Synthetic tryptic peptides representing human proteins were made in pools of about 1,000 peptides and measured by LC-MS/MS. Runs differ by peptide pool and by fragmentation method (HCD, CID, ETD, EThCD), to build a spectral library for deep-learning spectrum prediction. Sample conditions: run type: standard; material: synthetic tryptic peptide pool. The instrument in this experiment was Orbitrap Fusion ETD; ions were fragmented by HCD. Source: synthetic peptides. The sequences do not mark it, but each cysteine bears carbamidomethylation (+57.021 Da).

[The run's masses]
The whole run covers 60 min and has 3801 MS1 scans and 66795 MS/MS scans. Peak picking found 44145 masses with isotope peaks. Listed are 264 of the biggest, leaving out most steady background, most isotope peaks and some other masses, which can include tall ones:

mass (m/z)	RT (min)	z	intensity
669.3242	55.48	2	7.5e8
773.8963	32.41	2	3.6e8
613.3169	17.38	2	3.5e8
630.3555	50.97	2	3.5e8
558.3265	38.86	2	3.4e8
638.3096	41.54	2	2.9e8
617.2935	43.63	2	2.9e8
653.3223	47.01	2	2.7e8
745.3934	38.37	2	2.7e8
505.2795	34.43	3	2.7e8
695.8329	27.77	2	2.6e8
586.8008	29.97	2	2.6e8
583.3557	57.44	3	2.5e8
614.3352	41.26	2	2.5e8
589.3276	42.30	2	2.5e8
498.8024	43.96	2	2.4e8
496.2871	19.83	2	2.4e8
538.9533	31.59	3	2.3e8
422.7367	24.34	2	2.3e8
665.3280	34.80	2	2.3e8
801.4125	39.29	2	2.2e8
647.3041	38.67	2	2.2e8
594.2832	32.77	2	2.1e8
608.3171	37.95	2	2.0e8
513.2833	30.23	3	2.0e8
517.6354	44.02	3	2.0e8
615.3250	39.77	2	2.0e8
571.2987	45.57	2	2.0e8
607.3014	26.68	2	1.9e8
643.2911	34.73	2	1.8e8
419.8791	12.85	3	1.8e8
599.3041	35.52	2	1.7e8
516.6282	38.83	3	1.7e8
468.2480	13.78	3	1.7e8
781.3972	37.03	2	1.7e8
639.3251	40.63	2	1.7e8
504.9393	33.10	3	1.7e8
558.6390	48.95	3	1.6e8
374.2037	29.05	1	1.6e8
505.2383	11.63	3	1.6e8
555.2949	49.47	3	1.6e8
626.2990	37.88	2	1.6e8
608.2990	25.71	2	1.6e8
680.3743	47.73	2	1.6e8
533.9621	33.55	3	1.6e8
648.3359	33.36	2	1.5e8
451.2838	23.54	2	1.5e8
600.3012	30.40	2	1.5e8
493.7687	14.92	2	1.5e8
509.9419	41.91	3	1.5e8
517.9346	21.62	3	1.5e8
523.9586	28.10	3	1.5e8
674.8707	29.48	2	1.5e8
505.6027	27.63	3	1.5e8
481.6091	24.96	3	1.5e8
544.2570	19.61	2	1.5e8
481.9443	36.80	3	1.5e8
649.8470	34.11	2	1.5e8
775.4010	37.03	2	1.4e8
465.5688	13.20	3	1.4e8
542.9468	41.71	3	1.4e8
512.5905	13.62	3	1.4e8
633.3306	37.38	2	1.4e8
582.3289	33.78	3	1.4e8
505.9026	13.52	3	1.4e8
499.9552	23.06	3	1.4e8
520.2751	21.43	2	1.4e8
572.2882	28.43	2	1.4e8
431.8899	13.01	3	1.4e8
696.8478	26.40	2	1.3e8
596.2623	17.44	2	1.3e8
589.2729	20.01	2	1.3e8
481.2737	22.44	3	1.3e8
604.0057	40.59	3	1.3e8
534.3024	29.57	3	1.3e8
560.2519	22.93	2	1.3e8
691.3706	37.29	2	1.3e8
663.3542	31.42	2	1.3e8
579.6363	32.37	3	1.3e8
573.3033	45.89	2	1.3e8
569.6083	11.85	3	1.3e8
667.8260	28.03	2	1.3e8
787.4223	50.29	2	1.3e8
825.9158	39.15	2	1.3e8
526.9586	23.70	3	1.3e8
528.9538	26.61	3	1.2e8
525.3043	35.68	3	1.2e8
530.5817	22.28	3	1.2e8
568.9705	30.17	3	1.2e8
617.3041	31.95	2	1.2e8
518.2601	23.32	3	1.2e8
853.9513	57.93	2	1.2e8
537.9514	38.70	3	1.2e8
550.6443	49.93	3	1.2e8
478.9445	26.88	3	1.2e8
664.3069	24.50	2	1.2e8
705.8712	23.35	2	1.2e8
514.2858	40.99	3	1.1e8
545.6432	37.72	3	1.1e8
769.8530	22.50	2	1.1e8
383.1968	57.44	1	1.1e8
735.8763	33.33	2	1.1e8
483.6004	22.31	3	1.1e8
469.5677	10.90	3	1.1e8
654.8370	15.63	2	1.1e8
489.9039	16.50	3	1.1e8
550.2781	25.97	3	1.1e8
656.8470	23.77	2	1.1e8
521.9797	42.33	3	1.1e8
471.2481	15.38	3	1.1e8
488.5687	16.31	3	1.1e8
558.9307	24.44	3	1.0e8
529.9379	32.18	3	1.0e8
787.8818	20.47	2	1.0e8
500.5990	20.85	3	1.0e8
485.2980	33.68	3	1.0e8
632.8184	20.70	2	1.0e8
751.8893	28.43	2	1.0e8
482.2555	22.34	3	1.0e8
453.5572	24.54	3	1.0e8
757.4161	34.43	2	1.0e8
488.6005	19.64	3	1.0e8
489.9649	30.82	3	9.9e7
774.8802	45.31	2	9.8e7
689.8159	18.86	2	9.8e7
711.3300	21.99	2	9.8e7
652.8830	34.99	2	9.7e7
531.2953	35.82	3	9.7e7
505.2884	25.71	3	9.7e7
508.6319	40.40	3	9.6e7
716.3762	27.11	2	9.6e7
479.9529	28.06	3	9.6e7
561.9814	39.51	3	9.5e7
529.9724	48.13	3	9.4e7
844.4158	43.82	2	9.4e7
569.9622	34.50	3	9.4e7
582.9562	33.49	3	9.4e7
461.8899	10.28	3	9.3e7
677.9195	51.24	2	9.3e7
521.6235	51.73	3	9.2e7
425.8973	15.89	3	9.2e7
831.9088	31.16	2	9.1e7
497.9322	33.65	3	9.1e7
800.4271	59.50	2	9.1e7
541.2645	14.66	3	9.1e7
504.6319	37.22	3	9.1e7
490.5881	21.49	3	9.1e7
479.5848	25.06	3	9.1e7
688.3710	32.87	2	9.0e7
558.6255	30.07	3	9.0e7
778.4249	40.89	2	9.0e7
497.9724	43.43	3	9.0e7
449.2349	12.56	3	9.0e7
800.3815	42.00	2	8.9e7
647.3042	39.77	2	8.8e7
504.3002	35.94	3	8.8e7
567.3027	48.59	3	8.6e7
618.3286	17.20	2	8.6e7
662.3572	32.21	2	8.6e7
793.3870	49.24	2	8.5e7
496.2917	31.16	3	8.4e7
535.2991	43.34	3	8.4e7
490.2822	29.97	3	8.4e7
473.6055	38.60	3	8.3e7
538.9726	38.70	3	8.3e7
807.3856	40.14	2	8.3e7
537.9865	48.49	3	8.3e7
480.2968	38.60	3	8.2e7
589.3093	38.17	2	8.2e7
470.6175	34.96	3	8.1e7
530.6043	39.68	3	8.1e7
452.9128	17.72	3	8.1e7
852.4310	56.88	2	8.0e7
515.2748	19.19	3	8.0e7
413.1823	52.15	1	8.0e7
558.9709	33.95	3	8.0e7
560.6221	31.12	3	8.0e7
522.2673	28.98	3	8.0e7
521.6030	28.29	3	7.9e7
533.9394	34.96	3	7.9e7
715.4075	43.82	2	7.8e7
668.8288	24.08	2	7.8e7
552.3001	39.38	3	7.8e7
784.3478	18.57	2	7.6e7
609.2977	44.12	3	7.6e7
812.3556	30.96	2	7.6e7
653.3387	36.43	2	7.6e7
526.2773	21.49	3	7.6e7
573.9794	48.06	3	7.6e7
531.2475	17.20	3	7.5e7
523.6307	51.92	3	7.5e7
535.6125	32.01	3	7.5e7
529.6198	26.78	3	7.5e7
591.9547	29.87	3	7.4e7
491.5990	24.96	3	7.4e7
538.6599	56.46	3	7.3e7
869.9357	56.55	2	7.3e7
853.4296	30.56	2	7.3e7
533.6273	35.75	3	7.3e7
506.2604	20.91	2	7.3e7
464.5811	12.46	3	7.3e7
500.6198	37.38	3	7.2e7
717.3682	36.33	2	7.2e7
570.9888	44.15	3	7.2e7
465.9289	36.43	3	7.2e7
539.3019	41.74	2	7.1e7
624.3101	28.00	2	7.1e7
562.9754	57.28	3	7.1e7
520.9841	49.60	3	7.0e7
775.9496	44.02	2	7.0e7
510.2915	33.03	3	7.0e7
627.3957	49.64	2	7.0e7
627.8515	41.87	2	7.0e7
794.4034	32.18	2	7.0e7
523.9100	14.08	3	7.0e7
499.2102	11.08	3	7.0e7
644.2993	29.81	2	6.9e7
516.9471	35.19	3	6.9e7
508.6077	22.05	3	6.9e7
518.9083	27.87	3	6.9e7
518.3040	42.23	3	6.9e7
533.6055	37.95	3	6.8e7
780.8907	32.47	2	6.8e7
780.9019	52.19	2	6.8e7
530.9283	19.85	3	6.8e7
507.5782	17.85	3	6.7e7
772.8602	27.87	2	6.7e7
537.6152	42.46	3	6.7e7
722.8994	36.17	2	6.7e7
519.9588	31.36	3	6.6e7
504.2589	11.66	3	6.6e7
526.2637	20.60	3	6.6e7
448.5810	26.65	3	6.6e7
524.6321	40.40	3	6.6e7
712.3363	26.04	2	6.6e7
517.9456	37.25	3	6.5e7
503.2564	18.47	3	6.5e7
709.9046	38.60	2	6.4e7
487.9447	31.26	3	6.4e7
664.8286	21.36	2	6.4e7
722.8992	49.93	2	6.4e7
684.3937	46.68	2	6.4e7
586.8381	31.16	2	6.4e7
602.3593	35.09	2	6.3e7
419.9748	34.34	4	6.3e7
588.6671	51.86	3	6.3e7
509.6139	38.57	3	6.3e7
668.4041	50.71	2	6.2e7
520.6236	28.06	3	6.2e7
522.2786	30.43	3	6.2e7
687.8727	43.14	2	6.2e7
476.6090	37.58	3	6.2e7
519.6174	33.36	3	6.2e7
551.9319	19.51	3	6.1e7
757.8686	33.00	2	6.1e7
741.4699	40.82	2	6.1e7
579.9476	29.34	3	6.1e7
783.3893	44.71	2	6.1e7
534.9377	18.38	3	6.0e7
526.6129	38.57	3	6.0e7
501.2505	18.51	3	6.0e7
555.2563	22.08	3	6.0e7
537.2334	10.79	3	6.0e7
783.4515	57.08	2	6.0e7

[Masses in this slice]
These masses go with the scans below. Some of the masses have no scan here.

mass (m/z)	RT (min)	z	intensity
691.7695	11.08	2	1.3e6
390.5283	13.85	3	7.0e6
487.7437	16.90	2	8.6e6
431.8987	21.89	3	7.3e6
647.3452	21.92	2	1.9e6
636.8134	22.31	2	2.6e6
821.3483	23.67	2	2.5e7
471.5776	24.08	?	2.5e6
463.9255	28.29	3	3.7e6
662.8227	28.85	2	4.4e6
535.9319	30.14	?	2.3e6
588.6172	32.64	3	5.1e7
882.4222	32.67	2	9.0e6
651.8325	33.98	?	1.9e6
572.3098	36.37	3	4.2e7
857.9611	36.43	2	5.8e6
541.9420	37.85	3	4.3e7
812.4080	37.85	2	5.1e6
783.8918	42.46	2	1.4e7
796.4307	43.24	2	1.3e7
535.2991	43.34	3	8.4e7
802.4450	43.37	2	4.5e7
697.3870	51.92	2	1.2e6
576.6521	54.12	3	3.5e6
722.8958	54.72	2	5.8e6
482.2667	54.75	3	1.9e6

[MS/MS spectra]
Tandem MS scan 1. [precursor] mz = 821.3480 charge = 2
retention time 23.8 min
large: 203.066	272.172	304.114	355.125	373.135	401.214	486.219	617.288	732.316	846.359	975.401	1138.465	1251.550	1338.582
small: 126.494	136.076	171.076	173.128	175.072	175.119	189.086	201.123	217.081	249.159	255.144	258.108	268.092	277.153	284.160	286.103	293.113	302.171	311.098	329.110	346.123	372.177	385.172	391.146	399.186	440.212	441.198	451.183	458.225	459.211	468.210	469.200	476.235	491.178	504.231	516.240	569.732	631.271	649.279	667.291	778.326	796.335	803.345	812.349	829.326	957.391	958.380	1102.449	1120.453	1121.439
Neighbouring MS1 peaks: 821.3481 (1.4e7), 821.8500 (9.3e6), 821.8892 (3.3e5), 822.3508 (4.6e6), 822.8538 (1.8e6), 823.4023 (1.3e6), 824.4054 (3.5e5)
Fragment annotation:
y1 +R: 175.119
y2 +P: 272.172
y3 +E: 401.214
y4 +D: 516.240
y5 +T: 617.288
y6 +D: 732.316
y7 +N: 846.359
y8 +E: 975.401
y9 +Y: 1138.465
y9++: 569.732
y10 +L: 1251.550
y11 +S: 1338.582
b2 +SD: 203.066
b3 +T: 304.114
b4 +S: 391.146
b5 +L: 504.231
b6 +Y: 667.291
b7 +E: 796.335
y2-NH3: 255.144
y7-NH3: 829.326
y8-H2O: 957.391
y8-NH3: 958.380
y9-H2O: 1120.453
y9-NH3: 1121.439
b3-H2O: 286.103
b4-H2O: 373.135
b5-H2O: 486.219
b6-H2O: 649.279
b7-H2O: 778.326
a2: 175.072
a5: 476.235
prec-H2O++: 812.349
int(TS-H2O): 171.076
int(SL-CO): 173.128
int(TS): 189.086
int(SL): 201.123
int(DT): 217.081
int(LY-CO): 249.159
int(LY): 277.153
int(TSL-H2O): 284.160
int(YE): 293.113
int(TSL): 302.171
int(TDE): 346.123
Imm-Y: 136.076
Sequence: SDTSLYENDTDEPR (0.99)

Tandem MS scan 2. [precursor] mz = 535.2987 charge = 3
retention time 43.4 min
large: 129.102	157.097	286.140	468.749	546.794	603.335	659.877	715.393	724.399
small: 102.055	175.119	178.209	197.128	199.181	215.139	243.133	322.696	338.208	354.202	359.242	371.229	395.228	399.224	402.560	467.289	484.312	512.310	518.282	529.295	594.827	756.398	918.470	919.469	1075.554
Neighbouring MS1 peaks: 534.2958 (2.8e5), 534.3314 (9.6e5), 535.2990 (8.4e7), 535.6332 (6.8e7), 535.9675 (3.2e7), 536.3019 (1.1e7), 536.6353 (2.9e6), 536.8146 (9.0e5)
Fragment annotation:
y1 +R: 175.119
y3 +LA: 359.242
y5++ +RE: 322.696
y7++ +YE: 468.749
y8++ +V: 518.282
y9++ +G: 546.794
y10++ +L: 603.335
y11++ +L: 659.877
y12++ +E: 724.399
b2 +GV: 157.097
b3 +E: 286.140
b4 +L: 399.224
b5 +L: 512.310
b13++: 715.393
y6-NH3: 756.398
y7-NH3: 919.469
y9-NH3: 1075.554
y10-NH3++: 594.827
a2: 129.102
a4: 371.229
a5: 484.312
prec-H2O+++: 529.295
int(EL-CO): 215.139
int(EL): 243.133
Imm-E: 102.055
Sequence: GVELLGVYERELAR (0.99)

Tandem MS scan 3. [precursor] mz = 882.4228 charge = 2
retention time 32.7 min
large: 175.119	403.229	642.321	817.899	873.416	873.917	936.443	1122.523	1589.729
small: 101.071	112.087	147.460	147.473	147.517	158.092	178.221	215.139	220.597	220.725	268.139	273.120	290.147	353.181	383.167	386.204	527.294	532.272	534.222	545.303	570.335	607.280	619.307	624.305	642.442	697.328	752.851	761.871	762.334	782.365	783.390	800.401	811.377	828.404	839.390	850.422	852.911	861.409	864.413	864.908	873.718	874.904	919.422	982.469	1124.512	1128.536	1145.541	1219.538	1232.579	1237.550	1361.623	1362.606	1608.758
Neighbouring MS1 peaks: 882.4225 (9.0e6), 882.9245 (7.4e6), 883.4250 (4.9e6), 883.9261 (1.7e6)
Fragment annotation:
y1 +R: 175.119
y2 +D: 290.147
y3 +I: 403.229
y4 +E: 532.272
y5 +S: 619.307
y6 +Y: 782.365
y7 +G: 839.390
y8 +P: 936.443
y9 +W: 1122.523
y10 +D: 1237.550
y11++ +R: 697.328
y13++ +LQ: 817.899
b4: 527.294
b5 +D: 642.321
b6 +W: 828.404
b8 +PG: 982.469
b9 +Y: 1145.541
b10 +S: 1232.579
b11 +E: 1361.623
b13 +ID: 1589.729
y1-NH3: 158.092
y2-NH3: 273.120
y3-NH3: 386.204
y8-NH3: 919.422
y10-H2O: 1219.538
y12-NH3++: 752.851
b3-H2O: 353.181
b5-H2O: 624.305
b6-NH3: 811.377
a2: 215.139
a6: 800.401
prec-H2O++: 873.416
prec-NH3++: 873.917
int(PGYSE): 534.222
Imm-Q: 101.071
Imm-R-NH3: 112.087
b11 13C: 1362.606
Sequence: ELQRDWPGYSEIDR (0.99)

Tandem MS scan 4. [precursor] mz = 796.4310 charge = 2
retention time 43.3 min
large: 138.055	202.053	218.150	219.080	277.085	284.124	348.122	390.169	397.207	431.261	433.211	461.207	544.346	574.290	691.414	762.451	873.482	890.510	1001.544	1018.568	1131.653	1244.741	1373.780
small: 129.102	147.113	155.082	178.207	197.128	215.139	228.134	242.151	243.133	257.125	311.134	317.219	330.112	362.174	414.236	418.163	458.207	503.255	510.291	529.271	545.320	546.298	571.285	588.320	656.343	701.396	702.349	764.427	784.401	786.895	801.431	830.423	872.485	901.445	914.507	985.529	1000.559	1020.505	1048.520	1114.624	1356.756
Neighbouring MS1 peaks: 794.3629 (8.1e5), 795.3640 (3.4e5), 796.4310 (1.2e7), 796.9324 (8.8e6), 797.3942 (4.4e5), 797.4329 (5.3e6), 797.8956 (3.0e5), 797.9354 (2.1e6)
Fragment annotation:
y1 +K: 147.113
y2 +A: 218.150
y3 +V: 317.219
y4 +N: 431.261
y5 +I: 544.346
y6 +F: 691.414
y7 +A: 762.451
y8 +Q: 890.510
y9 +Q: 1018.568
y10 +I: 1131.653
y11 +I: 1244.741
y12 +E: 1373.780
b2 +AM[+15.9949]: 219.080
b3 +E: 348.122
b4 +I: 461.207
b5 +I: 574.290
b6 +Q: 702.349
b8 +QA: 901.445
b9 +F: 1048.520
y1-H2O: 129.102
y4-NH3: 414.236
y8-NH3: 873.482
y9-NH3: 1001.544
y10-NH3: 1114.624
y12-NH3: 1356.756
b2-CH4SO: 155.082
b3-CH4SO: 284.124
b3-H2O: 330.112
b4-CH4SO: 397.207
b5-CH4SO: 510.291
a4: 433.211
a5: 546.298
a9: 1020.505
prec-CH4SO++: 764.427
int(EI-CO): 215.139
int(IN): 228.134
int(IQ): 242.151
int(EI): 243.133
int(QQ): 257.125
int(M[+15.9949]E): 277.085
int(M[+15.9949]EI): 390.169
int(M[+15.9949]EII): 503.255
Sequence: AM[+15.9949]EIIQQAFINVAK (0.99)

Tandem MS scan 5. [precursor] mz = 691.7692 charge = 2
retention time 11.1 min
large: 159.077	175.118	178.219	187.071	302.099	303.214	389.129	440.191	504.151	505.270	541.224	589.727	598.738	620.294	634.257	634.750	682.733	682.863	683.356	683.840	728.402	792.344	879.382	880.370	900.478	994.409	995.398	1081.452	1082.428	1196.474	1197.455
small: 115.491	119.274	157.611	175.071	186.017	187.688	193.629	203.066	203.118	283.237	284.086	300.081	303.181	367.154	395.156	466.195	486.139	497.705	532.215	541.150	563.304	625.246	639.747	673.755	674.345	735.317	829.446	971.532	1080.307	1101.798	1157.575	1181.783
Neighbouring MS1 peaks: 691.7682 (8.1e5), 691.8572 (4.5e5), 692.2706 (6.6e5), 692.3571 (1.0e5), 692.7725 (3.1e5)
Fragment annotation:
y1 +R: 175.118
y2 +K: 303.214
y4 +SD: 505.270
y5 +D: 620.294
y6 +D: 735.317
y7 +G: 792.344
y8 +S: 879.382
y8++: 440.191
y9 +D: 994.409
y9++: 497.705
y10 +S: 1081.452
y10++: 541.224
y11 +D: 1196.474
y11++: 598.738
y12++ +A: 634.257
b2 +DA: 187.071
b3 +D: 302.099
b4 +S: 389.129
b5 +D: 504.151
b11: 1080.307
y10-H2O++: 532.215
y11-H2O++: 589.727
y12-H2O++: 625.246
b3-H2O: 284.086
b5-H2O: 486.139
a2: 159.077
int(DS-CO): 175.071
int(DS): 203.066
y12++ 13C: 634.750
y9 13C: 995.398
Sequence: DADSDSGDDSDKR (0.99)

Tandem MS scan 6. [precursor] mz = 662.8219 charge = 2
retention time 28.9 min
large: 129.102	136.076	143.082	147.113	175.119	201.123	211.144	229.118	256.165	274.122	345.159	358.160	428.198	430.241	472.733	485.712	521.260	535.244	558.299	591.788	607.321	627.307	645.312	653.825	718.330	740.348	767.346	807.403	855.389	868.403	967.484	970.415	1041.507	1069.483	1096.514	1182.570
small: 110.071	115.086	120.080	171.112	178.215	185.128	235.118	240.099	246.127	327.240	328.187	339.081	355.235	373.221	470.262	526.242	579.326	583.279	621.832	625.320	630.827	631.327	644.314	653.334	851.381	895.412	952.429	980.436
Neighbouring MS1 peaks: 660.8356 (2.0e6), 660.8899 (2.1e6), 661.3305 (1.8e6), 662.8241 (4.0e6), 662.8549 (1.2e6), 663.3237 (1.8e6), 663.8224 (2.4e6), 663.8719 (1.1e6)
Fragment annotation:
y1 +R: 175.119
y3 +PT: 373.221
y4 +G: 430.241
y5 +Q: 558.299
y6 +C: 718.330
y7 +H: 855.389
y7++: 428.198
y8 +D: 970.415
y8++: 485.712
y9 +V: 1069.483
y9++: 535.244
y10 +L: 1182.570
y10++: 591.788
y11++ +A: 627.307
b2 +AA: 143.082
b3 +L: 256.165
b4 +V: 355.235
b5 +D: 470.262
b6 +H: 607.321
b7 +C: 767.346
b8 +Q: 895.412
b9 +G: 952.429
y9-H2O++: 526.242
y10-NH3++: 583.279
a2: 115.086
a4: 327.240
a6: 579.326
prec-H2O++: 653.825
int(AL): 185.128
int(LVD): 328.187
Imm-H: 110.071
Sequence: AALVDHCQGPTR (0.90)

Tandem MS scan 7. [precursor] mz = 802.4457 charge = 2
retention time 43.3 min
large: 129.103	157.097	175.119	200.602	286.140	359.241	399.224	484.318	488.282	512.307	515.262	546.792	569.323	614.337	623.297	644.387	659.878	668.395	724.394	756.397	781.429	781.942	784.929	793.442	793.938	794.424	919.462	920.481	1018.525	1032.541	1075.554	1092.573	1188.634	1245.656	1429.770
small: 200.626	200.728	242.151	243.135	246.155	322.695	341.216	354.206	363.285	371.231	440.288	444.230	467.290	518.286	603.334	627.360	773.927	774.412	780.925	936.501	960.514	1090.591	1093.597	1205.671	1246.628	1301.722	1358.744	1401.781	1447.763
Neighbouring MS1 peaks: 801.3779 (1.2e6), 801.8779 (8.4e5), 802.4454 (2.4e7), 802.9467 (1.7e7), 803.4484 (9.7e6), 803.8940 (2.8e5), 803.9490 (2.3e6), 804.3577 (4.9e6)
The same neutral mass as scan 2, in a different charge state and at about the same time. Recurring here: that scan's b5, y1, y3, y8++, y9++, y10++, y11++ and y12++.
Fragment annotation:
y1 +R: 175.119
y2 +A: 246.155
y3 +L: 359.241
y4 +E: 488.282
y5 +R: 644.387
y7 +YE: 936.501
y8++ +V: 518.286
y9 +G: 1092.573
y9++: 546.792
y10 +L: 1205.671
y10++: 603.334
y11++ +L: 659.878
y12 +E: 1447.763
y12++: 724.394
y13++ +V: 773.927
b2 +GV: 157.097
b3 +E: 286.140
b4 +L: 399.224
b5 +L: 512.307
b6 +G: 569.323
b7 +V: 668.395
b9 +YE: 960.514
b11 +RE: 1245.656
b12 +L: 1358.744
b13 +A: 1429.770
y5-NH3: 627.360
y6-NH3: 756.397
y7-NH3: 919.462
y8-NH3: 1018.525
y9-NH3: 1075.554
y10-NH3: 1188.634
y11-NH3: 1301.722
b11-H2O++: 614.337
a2: 129.103
a4: 371.231
a5: 484.318
a13: 1401.781
prec-H2O++: 793.442
prec-NH3++: 793.938
int(EL): 243.135
Sequence: GVELLGVYERELAR (0.99)

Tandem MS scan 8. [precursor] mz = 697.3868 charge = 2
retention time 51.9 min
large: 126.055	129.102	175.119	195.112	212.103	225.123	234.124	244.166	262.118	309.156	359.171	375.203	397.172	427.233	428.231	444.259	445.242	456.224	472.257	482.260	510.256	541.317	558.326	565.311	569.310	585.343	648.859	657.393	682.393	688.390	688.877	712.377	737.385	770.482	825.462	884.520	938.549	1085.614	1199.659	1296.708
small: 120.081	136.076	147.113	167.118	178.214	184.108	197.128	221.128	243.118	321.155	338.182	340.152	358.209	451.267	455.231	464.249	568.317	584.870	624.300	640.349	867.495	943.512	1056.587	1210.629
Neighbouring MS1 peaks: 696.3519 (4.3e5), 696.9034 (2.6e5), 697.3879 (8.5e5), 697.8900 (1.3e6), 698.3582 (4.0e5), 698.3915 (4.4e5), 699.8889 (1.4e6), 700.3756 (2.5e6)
Fragment annotation:
y1 +R: 175.119
y2 +Y: 338.182
y3 +L: 451.267
y4 +N: 565.311
y5 +F: 712.377
y6 +L: 825.462
y7 +L: 938.549
y8 +F: 1085.614
y9 +N: 1199.659
y10 +P: 1296.708
y10++: 648.859
b2 +PP: 195.112
b3 +N: 309.156
b4 +F: 456.224
b5 +L: 569.310
b6 +L: 682.393
b8 +FN: 943.512
b9 +L: 1056.587
y2-NH3: 321.155
y10-NH3++: 640.349
a2: 167.118
a4: 428.231
a5: 541.317
prec-NH3++: 688.877
int(PN-CO): 184.108
int(PN): 212.103
int(NF-CO): 234.124
int(NF): 262.118
int(PNF): 359.171
int(NFL): 375.203
int(PNFL): 472.257
int(PNFLL): 585.343
Imm-F: 120.081
Imm-Y: 136.076
Sequence: PPNFLLFNLYR (0.99)

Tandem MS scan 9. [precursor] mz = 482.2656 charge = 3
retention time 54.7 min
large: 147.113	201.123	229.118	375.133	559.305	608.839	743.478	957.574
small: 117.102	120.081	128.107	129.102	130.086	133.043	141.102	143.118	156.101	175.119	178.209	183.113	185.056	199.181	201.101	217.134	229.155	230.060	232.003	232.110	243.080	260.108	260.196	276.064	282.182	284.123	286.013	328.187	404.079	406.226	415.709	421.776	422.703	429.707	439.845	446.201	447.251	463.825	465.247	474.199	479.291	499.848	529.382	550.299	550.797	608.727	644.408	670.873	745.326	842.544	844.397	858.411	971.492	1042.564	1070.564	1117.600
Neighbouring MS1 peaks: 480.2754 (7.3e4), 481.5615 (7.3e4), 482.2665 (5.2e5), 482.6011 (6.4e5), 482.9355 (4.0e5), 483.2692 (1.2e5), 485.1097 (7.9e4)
Fragment annotation:
y1 +K: 147.113
y2 +L: 260.196
y4 +RI: 529.382
y5 +D: 644.408
y6 +V: 743.478
y7 +V: 842.544
y7++: 421.776
y8 +D: 957.574
y8++: 479.291
y9 +C: 1117.600
y9++: 559.305
y10++ +V: 608.839
y10+++: 406.226
b2 +DL: 229.118
b3 +V: 328.187
y1-H2O: 129.102
y1-NH3: 130.086
y9-H2O++: 550.299
y9-NH3++: 550.797
a2: 201.123
int(VC-CO): 232.110
int(VC): 260.108
int(CD): 276.064
int(VCD): 375.133
int(VCDV): 474.199
Imm-C(cam): 133.043
Sequence: DLVCDVVDRILK (0.99)

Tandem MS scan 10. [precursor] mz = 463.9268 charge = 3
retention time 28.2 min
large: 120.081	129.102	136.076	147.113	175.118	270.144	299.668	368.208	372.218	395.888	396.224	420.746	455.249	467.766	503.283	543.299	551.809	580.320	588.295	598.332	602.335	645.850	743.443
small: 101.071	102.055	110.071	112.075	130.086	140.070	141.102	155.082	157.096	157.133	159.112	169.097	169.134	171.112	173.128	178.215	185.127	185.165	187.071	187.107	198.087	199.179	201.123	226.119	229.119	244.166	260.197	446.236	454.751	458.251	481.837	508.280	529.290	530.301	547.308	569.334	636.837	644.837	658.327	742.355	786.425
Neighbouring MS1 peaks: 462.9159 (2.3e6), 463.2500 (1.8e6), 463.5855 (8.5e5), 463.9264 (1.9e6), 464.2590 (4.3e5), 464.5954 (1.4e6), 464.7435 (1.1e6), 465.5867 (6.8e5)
Fragment annotation: no ion series assigned
Sequence: no peptide assigned

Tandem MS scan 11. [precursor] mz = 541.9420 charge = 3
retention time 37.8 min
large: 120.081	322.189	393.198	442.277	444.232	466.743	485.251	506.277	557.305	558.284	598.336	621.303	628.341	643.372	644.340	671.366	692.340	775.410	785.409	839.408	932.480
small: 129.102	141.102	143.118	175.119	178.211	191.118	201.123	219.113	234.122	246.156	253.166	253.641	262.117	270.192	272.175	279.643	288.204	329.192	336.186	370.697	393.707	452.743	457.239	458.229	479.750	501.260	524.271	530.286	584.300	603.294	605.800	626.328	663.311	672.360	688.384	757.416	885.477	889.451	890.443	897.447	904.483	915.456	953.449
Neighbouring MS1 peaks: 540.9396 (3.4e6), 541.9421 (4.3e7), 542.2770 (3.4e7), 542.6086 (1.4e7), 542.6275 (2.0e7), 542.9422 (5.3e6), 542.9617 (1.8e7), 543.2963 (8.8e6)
Fragment annotation:
y1 +R: 175.119
y2 +A: 246.156
y4 +LM[+15.9949]: 506.277
y4++: 253.641
y5 +D: 621.303
y6 +A: 692.340
y7 +F: 839.408
y8 +N: 953.449
b2 +LR: 270.192
b4 +AC: 501.260
b5 +G: 558.284
b5++: 279.643
b6 +L: 671.366
b6++: 336.186
b7 +N: 785.409
b8 +F: 932.480
b8++: 466.743
y3-CH4SO: 329.192
y4-CH4SO: 442.277
y5-H2O: 603.294
y6-CH4SO: 628.341
y7-CH4SO: 775.410
y8-CH4SO: 889.451
b2-NH3: 253.166
b8-NH3: 915.456
b8-NH3++: 458.229
a5: 530.286
a6: 643.372
a7: 757.416
a8: 904.483
int(FA-CO): 191.118
int(FA): 219.113
int(NF-CO): 234.122
int(NF): 262.117
Imm-F: 120.081
b6 13C: 672.360
y8-CH4SO 13C: 890.443
Sequence: LRACGLNFADLM[+15.9949]AR (0.99)
Probable co-eluting peptide: LRASESPSSLIFYR/3 at m/z 542.63, with y3 485.251, b5 557.305, y4 598.336, b6 644.340, y7 885.477

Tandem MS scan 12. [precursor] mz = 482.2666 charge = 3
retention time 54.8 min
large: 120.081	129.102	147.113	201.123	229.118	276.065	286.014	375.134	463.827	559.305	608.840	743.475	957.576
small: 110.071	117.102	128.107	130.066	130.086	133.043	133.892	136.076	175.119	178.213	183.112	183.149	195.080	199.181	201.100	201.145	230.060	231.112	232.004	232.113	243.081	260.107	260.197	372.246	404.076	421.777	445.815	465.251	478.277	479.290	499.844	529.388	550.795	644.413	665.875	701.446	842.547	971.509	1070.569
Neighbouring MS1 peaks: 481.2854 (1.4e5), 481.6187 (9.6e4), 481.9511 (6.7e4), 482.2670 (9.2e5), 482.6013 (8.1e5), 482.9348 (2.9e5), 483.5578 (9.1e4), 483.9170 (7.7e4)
Same precursor as scan 9 and at about the same time. The peaks in common include that scan's y5, y6, y7, y7++, y8, y8++, y9++ and y10++.
Fragment annotation:
y1 +K: 147.113
y2 +L: 260.197
y4 +RI: 529.388
y5 +D: 644.413
y6 +V: 743.475
y6++: 372.246
y7 +V: 842.547
y7++: 421.777
y8 +D: 957.576
y8++: 479.290
y9++ +C: 559.305
y10++ +V: 608.840
b2 +DL: 229.118
y1-H2O: 129.102
y1-NH3: 130.086
y9-NH3++: 550.795
a2: 201.123
int(VC-CO): 232.113
int(VC): 260.107
int(CD): 276.065
int(VCD): 375.134
Imm-C(cam): 133.043
Sequence: DLVCDVVDRILK (0.99)

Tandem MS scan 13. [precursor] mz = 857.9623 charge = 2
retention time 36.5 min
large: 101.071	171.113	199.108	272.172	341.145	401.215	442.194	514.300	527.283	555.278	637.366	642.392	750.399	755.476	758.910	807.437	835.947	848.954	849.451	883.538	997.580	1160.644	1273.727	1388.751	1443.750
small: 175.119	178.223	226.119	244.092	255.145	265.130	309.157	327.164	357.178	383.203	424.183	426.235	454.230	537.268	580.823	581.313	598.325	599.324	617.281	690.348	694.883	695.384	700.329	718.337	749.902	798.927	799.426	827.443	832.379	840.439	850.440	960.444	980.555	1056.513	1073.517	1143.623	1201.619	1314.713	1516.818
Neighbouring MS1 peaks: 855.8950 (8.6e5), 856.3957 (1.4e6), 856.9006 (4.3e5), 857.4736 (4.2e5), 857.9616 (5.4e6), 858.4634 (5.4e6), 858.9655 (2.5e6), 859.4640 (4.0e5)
Fragment annotation:
y1 +R: 175.119
y2 +P: 272.172
y3 +E: 401.215
y4 +I: 514.300
y5 +K: 642.392
y6 +L: 755.476
y7 +Q: 883.538
y8 +N: 997.580
y9 +Y: 1160.644
y9++: 580.823
y10 +I: 1273.727
y10++: 637.366
y11 +D: 1388.751
y11++: 694.883
y12 +Q: 1516.818
y12++: 758.910
y13++ +P: 807.437
b2 +TP: 199.108
b3 +Q: 327.164
b4 +D: 442.194
b5 +I: 555.278
b6 +Y: 718.337
b7 +N: 832.379
b8 +Q: 960.444
b9 +L: 1073.517
b10 +K: 1201.619
b11 +I: 1314.713
b12 +E: 1443.750
y2-NH3: 255.145
y3-H2O: 383.203
y8-NH3: 980.555
y9-NH3: 1143.623
y12-H2O++: 749.902
y12-NH3++: 750.399
y13-NH3++: 798.927
b3-H2O: 309.157
b4-H2O: 424.183
b5-H2O: 537.268
b6-H2O: 700.329
b9-NH3: 1056.513
a2: 171.113
a5: 527.283
a6: 690.348
prec-H2O++: 848.954
prec-NH3++: 849.451
int(PQ): 226.119
int(QD): 244.092
int(PQD): 341.145
int(QDI): 357.178
int(PQDI): 454.230
Imm-Q: 101.071
y11++ 13C: 695.384
y13-NH3++ 13C: 799.426
Sequence: TPQDIYNQLKIEPR (0.99)

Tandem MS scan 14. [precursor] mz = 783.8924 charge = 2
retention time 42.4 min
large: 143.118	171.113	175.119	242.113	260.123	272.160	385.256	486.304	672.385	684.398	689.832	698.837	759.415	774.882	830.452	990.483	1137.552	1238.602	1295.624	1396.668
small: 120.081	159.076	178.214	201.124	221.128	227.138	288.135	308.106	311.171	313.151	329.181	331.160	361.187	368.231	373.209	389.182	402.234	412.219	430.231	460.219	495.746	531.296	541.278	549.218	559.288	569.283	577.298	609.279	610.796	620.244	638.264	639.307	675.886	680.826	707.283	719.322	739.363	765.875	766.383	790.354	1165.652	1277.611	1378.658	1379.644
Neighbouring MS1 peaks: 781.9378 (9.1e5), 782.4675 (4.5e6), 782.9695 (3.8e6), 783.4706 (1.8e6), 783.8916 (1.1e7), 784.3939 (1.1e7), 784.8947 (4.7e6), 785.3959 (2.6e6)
Fragment annotation:
y1 +R: 175.119
y3 +PL: 385.256
y4 +T: 486.304
y5 +W: 672.385
y6 +S: 759.415
y7 +A: 830.452
y8 +C: 990.483
y8++: 495.746
y9 +F: 1137.552
y9++: 569.283
y10 +T: 1238.602
y11 +G: 1295.624
y12 +T: 1396.668
y12++: 698.837
b2 +AV: 171.113
b3 +T: 272.160
b4 +G: 329.181
b5 +T: 430.231
b6 +F: 577.298
y3-NH3: 368.231
y10-H2O++: 610.796
y11-H2O: 1277.611
y11-H2O++: 639.307
y12-H2O: 1378.658
y12-NH3: 1379.644
y12-H2O++: 689.832
y13-H2O++: 739.363
b4-H2O: 311.171
b5-H2O: 412.219
b6-H2O: 559.288
b7-H2O: 719.322
b8-H2O: 790.354
a2: 143.118
a5: 402.234
prec-H2O++: 774.882
int(TG): 159.076
int(VT): 201.124
int(TGT-H2O): 242.113
int(TGT): 260.123
int(WT): 288.135
int(FC): 308.106
Imm-F: 120.081
Sequence: AVTGTFCASWTPLR (0.99)

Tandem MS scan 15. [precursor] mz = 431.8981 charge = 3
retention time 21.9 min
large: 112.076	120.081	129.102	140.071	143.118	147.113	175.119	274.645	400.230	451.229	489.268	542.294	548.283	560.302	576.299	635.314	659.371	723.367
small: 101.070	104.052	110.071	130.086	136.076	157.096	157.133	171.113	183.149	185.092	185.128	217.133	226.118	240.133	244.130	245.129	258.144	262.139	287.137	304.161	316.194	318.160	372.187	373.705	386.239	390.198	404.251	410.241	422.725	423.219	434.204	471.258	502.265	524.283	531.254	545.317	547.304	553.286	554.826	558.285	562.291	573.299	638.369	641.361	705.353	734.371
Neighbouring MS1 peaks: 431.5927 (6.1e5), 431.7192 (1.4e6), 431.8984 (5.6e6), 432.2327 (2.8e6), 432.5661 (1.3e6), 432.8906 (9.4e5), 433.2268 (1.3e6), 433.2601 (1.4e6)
Fragment annotation:
y1 +R: 175.119
y2 +E: 304.161
y3 +F: 451.229
y3++: 226.118
y4 +P: 548.283
y4++: 274.645
y5 +S: 635.314
y5++: 318.160
y10++: 562.291
b2 +AV: 171.113
b4 +KS: 386.239
b6 +SS: 560.302
b7 +V: 659.371
b8++ +S: 373.705
y2-NH3: 287.137
y3-NH3: 434.204
y4-NH3: 531.254
y10-H2O++: 553.286
b6-H2O: 542.294
b7-H2O: 641.361
a2: 143.118
int(SP-CO): 157.096
int(SP): 185.092
int(PF-CO): 217.133
int(PF): 245.129
int(KSSS): 390.198
Imm-F: 120.081
Sequence: AVKSSSVSPFER (0.99)

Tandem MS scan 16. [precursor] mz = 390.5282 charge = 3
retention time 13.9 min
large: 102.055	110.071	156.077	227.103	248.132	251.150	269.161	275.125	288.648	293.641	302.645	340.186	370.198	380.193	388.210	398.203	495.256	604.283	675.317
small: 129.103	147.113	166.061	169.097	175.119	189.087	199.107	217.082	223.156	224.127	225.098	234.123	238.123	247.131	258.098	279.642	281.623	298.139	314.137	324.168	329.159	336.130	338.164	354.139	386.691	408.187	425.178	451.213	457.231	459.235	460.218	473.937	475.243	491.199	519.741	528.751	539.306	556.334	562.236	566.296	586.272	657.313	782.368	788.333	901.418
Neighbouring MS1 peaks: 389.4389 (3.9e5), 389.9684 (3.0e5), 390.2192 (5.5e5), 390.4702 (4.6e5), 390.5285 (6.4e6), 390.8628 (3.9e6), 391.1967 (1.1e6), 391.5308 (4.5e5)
Fragment annotation:
y1 +H: 156.077
y2 +L: 269.161
y3 +E: 398.203
y4 +P: 495.256
y4++: 248.132
y5 +A: 566.296
y7 +SE: 782.368
y8++ +H: 460.218
y9++ +H: 528.751
b2 +LH: 251.150
b3 +H: 388.210
b4 +S: 475.243
b4++: 238.123
b5 +E: 604.283
b5++: 302.645
b6 +A: 675.317
b6++: 338.164
b7++ +P: 386.691
b8 +E: 901.418
b8++: 451.213
y3-H2O: 380.193
y9-H2O++: 519.741
b3-H2O: 370.198
b4-H2O: 457.231
b5-H2O: 586.272
b5-H2O++: 293.641
b6-H2O: 657.313
b6-H2O++: 329.159
a2: 223.156
int(AP): 169.097
int(SE-CO): 189.087
int(PE-CO): 199.107
int(SE): 217.082
int(HS): 225.098
int(PE): 227.103
int(HH-CO): 247.131
int(HH): 275.125
int(EAP): 298.139
int(HSE-H2O): 336.130
int(PEL): 340.186
int(HSE): 354.139
int(HSEA): 425.178
int(HHSE): 491.199
Imm-E: 102.055
Imm-H: 110.071
Sequence: LHHSEAPELH (0.99)

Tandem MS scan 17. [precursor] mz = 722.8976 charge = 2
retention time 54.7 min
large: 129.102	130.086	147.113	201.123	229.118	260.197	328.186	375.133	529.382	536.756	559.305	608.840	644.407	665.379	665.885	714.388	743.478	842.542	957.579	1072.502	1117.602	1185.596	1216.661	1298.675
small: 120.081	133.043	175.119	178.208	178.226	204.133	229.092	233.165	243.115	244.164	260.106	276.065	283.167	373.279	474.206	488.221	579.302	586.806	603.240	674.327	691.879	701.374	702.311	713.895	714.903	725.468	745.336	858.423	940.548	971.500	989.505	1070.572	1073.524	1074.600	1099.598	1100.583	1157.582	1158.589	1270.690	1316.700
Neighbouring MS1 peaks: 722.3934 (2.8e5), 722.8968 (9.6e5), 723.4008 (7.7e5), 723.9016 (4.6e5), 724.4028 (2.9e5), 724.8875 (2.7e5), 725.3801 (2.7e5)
Same neutral mass as scan 12, in a different charge state and at about the same time. Shared peaks include that scan's y2, y4, y5, y6, y7, y8, y9++ and y10++.
Fragment annotation:
y1 +K: 147.113
y2 +L: 260.197
y3 +I: 373.279
y4 +R: 529.382
y5 +D: 644.407
y6 +V: 743.478
y7 +V: 842.542
y8 +D: 957.579
y9 +C: 1117.602
y9++: 559.305
y10 +V: 1216.661
y10++: 608.840
y11++ +L: 665.379
b2 +DL: 229.118
b3 +V: 328.186
b4 +C: 488.221
b5 +D: 603.240
b6 +V: 702.311
b9 +VDR: 1072.502
b9++: 536.756
b10 +I: 1185.596
b11 +L: 1298.675
y1-H2O: 129.102
y1-NH3: 130.086
y6-H2O: 725.468
y8-NH3: 940.548
y9-H2O: 1099.598
y9-NH3: 1100.583
a2: 201.123
a6: 674.327
a10: 1157.582
a11: 1270.690
prec-H2O++: 713.895
prec-NH3++: 714.388
int(VC): 260.106
int(CD): 276.065
int(VCD): 375.133
int(VCDV): 474.206
Imm-C(cam): 133.043
y11++ 13C: 665.885
a10 13C: 1158.589
Sequence: DLVCDVVDRILK (0.99)

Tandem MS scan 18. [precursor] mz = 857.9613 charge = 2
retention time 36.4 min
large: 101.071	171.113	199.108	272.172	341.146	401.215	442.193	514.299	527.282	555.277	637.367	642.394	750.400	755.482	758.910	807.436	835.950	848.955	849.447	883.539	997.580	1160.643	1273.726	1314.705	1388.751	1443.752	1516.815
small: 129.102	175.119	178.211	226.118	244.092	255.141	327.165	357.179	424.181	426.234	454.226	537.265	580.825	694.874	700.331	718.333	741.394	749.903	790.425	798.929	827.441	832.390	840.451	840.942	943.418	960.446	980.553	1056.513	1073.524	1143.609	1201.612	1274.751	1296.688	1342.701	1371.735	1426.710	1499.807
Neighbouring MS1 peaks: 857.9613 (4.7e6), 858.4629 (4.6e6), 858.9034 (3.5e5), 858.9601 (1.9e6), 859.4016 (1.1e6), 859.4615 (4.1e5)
Same precursor as scan 13 and at about the same time. Recurring here: scan 13's y9++, y10, y10++, y11, y11++, y12, y12++ and y13++.
Fragment annotation:
y1 +R: 175.119
y2 +P: 272.172
y3 +E: 401.215
y4 +I: 514.299
y5 +K: 642.394
y6 +L: 755.482
y7 +Q: 883.539
y8 +N: 997.580
y9 +Y: 1160.643
y9++: 580.825
y10 +I: 1273.726
y10++: 637.367
y11 +D: 1388.751
y11++: 694.874
y12 +Q: 1516.815
y12++: 758.910
y13++ +P: 807.436
b2 +TP: 199.108
b3 +Q: 327.165
b4 +D: 442.193
b5 +I: 555.277
b7 +YN: 832.390
b8 +Q: 960.446
b9 +L: 1073.524
b10 +K: 1201.612
b11 +I: 1314.705
b12 +E: 1443.752
y8-NH3: 980.553
y9-NH3: 1143.609
y11-NH3: 1371.735
y12-H2O++: 749.903
y12-NH3++: 750.400
y13-NH3++: 798.929
b4-H2O: 424.181
b5-H2O: 537.265
b6-H2O: 700.331
b8-NH3: 943.418
b11-H2O: 1296.688
b12-NH3: 1426.710
a2: 171.113
a5: 527.282
prec-H2O++: 848.955
prec-NH3++: 849.447
int(PQ): 226.118
int(QD): 244.092
int(PQD): 341.146
int(QDI): 357.179
int(PQDI): 454.226
Imm-Q: 101.071
Sequence: TPQDIYNQLKIEPR (0.99)

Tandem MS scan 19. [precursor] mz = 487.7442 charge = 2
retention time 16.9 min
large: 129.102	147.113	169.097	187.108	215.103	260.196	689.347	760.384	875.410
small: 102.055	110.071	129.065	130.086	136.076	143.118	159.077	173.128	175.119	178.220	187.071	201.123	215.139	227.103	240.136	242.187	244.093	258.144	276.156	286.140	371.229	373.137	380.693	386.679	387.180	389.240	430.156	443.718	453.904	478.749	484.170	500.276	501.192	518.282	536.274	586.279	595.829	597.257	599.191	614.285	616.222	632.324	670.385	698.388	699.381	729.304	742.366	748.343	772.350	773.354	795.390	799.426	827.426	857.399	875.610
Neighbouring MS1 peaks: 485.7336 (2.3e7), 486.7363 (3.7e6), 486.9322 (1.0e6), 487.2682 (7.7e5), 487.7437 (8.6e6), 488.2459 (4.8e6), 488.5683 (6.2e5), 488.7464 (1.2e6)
Fragment annotation:
y1 +K: 147.113
y2 +L: 260.196
y3 +E: 389.240
y4 +E: 518.282
y5 +N: 632.324
y6 +G: 689.347
y7 +A: 760.384
y7++: 380.693
y8 +D: 875.410
b2 +VD: 215.103
b3 +A: 286.140
y1-H2O: 129.102
y1-NH3: 130.086
y2-H2O: 242.187
y3-H2O: 371.229
y4-H2O: 500.276
y7-H2O: 742.366
y8-H2O: 857.399
a2: 187.108
a3: 258.144
int(AG): 129.065
int(DA-CO): 159.077
int(DA): 187.071
int(NE): 244.093
int(NEE): 373.137
int(GNEE): 430.156
Imm-E: 102.055
Sequence: VDAGNEELK (0.99)

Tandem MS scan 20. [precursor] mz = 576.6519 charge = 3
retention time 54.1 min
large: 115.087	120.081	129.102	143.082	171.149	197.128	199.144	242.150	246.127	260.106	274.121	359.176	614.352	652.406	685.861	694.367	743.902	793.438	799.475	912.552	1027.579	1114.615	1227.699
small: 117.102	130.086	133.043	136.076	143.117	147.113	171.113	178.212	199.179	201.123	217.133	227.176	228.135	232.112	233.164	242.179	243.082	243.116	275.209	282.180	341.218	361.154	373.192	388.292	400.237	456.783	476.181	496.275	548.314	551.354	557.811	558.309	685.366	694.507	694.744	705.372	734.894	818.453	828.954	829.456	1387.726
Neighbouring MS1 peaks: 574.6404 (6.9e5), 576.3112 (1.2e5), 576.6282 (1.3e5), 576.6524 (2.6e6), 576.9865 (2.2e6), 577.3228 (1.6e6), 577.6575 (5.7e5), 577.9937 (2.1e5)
Fragment annotation:
y1 +K: 147.113
y2 +K: 275.209
y3 +L: 388.292
y4 +Y: 551.354
y5 +T: 652.406
y6 +F: 799.475
y6++: 400.237
y7 +L: 912.552
y7++: 456.783
y8 +D: 1027.579
y9 +S: 1114.615
y9++: 557.811
y10 +L: 1227.699
y11 +C: 1387.726
y11++: 694.367
y12++ +V: 743.902
y12+++: 496.275
y13++ +V: 793.438
y14++ +A: 828.954
b2 +AA: 143.082
b3 +V: 242.150
b4 +V: 341.218
y1-H2O: 129.102
y1-NH3: 130.086
y11-H2O++: 685.366
y11-NH3++: 685.861
y12-H2O++: 734.894
a2: 115.087
int(AV-CO): 143.117
int(AV): 171.113
int(VV-CO): 171.149
int(VV): 199.144
int(LS): 201.123
int(VC-CO): 232.112
int(CL-CO): 246.127
int(VC): 260.106
int(CL): 274.121
int(VVC): 359.176
int(CLS): 361.154
int(VCL): 373.192
int(CLSD): 476.181
Imm-F: 120.081
Imm-C(cam): 133.043
Imm-Y: 136.076
y9++ 13C: 558.309
y14++ 13C: 829.456
Sequence: AAVVCLSDLFTYLKK (0.99)

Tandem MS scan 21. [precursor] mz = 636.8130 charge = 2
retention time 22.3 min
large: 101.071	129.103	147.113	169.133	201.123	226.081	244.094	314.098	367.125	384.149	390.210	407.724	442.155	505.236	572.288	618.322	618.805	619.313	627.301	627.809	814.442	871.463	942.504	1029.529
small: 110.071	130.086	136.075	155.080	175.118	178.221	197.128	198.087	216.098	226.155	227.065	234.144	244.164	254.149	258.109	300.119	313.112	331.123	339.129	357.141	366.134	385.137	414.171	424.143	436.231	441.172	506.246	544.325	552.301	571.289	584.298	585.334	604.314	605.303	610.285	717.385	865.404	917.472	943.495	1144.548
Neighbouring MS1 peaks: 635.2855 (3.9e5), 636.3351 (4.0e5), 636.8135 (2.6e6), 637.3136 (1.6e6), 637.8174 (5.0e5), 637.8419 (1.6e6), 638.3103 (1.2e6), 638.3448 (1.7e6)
Fragment annotation:
y4: 390.210
y5 +D: 505.236
y6 +L: 618.322
y7 +V: 717.385
y8 +P: 814.442
y8++: 407.724
y9 +G: 871.463
y9++: 436.231
y10 +A: 942.504
y11 +S: 1029.529
y12 +D: 1144.548
b2 +QD: 244.094
b3 +S: 331.123
b12++: 584.298
b2-H2O: 226.081
b2-NH3: 227.065
b3-H2O: 313.112
b3-NH3: 314.098
b4-H2O: 384.149
b4-NH3: 385.137
b5-H2O: 441.172
b5-NH3: 442.155
b9-H2O: 865.404
a1: 101.071
a2: 216.098
prec-H2O++: 627.809
int(GP): 155.080
int(PV-CO): 169.133
int(PV): 197.128
int(GPV): 254.149
y5 13C: 506.246
y10 13C: 943.495
Sequence: QDSAGPVLDGARS (0.99)

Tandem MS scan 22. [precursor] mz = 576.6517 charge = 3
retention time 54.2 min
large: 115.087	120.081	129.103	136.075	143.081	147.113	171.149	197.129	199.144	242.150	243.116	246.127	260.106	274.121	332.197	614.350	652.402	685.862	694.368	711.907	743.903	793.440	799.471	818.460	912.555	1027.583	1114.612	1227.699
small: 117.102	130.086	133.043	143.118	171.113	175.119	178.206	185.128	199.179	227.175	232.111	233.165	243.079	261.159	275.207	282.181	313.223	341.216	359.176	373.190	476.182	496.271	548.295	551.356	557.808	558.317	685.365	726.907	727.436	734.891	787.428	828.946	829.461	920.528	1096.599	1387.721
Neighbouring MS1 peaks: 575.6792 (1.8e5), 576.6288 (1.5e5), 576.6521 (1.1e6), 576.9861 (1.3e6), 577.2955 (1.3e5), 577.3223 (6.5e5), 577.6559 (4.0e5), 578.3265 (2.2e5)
The same precursor as scan 20 and at about the same time. Shared peaks include that scan's y9, y9++, y10, y11, y11++, y12++, y12+++ and y13++.
Fragment annotation:
y1 +K: 147.113
y2 +K: 275.207
y4 +YL: 551.356
y5 +T: 652.402
y6 +F: 799.471
y7 +L: 912.555
y8 +D: 1027.583
y9 +S: 1114.612
y9++: 557.808
y10 +L: 1227.699
y11 +C: 1387.721
y11++: 694.368
y12++ +V: 743.903
y12+++: 496.271
y13++ +V: 793.440
b2 +AA: 143.081
b3 +V: 242.150
b4 +V: 341.216
y1-H2O: 129.103
y1-NH3: 130.086
y9-H2O: 1096.599
y11-H2O++: 685.365
y12-H2O++: 734.891
a2: 115.087
a4: 313.223
int(AV-CO): 143.118
int(AV): 171.113
int(VV-CO): 171.149
int(VV): 199.144
int(VC-CO): 232.111
int(LF-CO): 233.165
int(CL-CO): 246.127
int(VC): 260.106
int(LF): 261.159
int(CL): 274.121
int(VVC): 359.176
int(VCL): 373.190
int(CLSD): 476.182
Imm-F: 120.081
Imm-C(cam): 133.043
Imm-Y: 136.075
y11-H2O++ 13C: 685.862
Sequence: AAVVCLSDLFTYLKK (0.99)

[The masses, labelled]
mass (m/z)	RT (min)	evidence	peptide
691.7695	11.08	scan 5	DADSDSGDDSDKR
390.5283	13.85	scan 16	LHHSEAPELH
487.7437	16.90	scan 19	VDAGNEELK
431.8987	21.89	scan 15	AVKSSSVSPFER
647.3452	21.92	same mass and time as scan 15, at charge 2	AVKSSSVSPFER
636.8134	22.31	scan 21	QDSAGPVLDGARS
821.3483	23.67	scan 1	SDTSLYENDTDEPR
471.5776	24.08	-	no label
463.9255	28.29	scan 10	no label
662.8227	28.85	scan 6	AALVDHCQGPTR
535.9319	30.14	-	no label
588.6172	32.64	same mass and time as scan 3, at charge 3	ELQRDWPGYSEIDR
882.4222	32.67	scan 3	ELQRDWPGYSEIDR
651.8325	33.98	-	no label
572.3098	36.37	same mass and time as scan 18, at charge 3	TPQDIYNQLKIEPR
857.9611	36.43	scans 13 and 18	TPQDIYNQLKIEPR
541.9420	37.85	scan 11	LRACGLNFADLM[+15.9949]AR
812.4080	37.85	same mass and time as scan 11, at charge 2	LRACGLNFADLM[+15.9949]AR
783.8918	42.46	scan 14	AVTGTFCASWTPLR
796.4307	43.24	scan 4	AM[+15.9949]EIIQQAFINVAK
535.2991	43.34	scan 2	GVELLGVYERELAR
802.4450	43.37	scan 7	GVELLGVYERELAR
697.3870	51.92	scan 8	PPNFLLFNLYR
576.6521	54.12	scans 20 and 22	AAVVCLSDLFTYLKK
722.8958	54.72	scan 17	DLVCDVVDRILK
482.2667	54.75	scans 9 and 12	DLVCDVVDRILK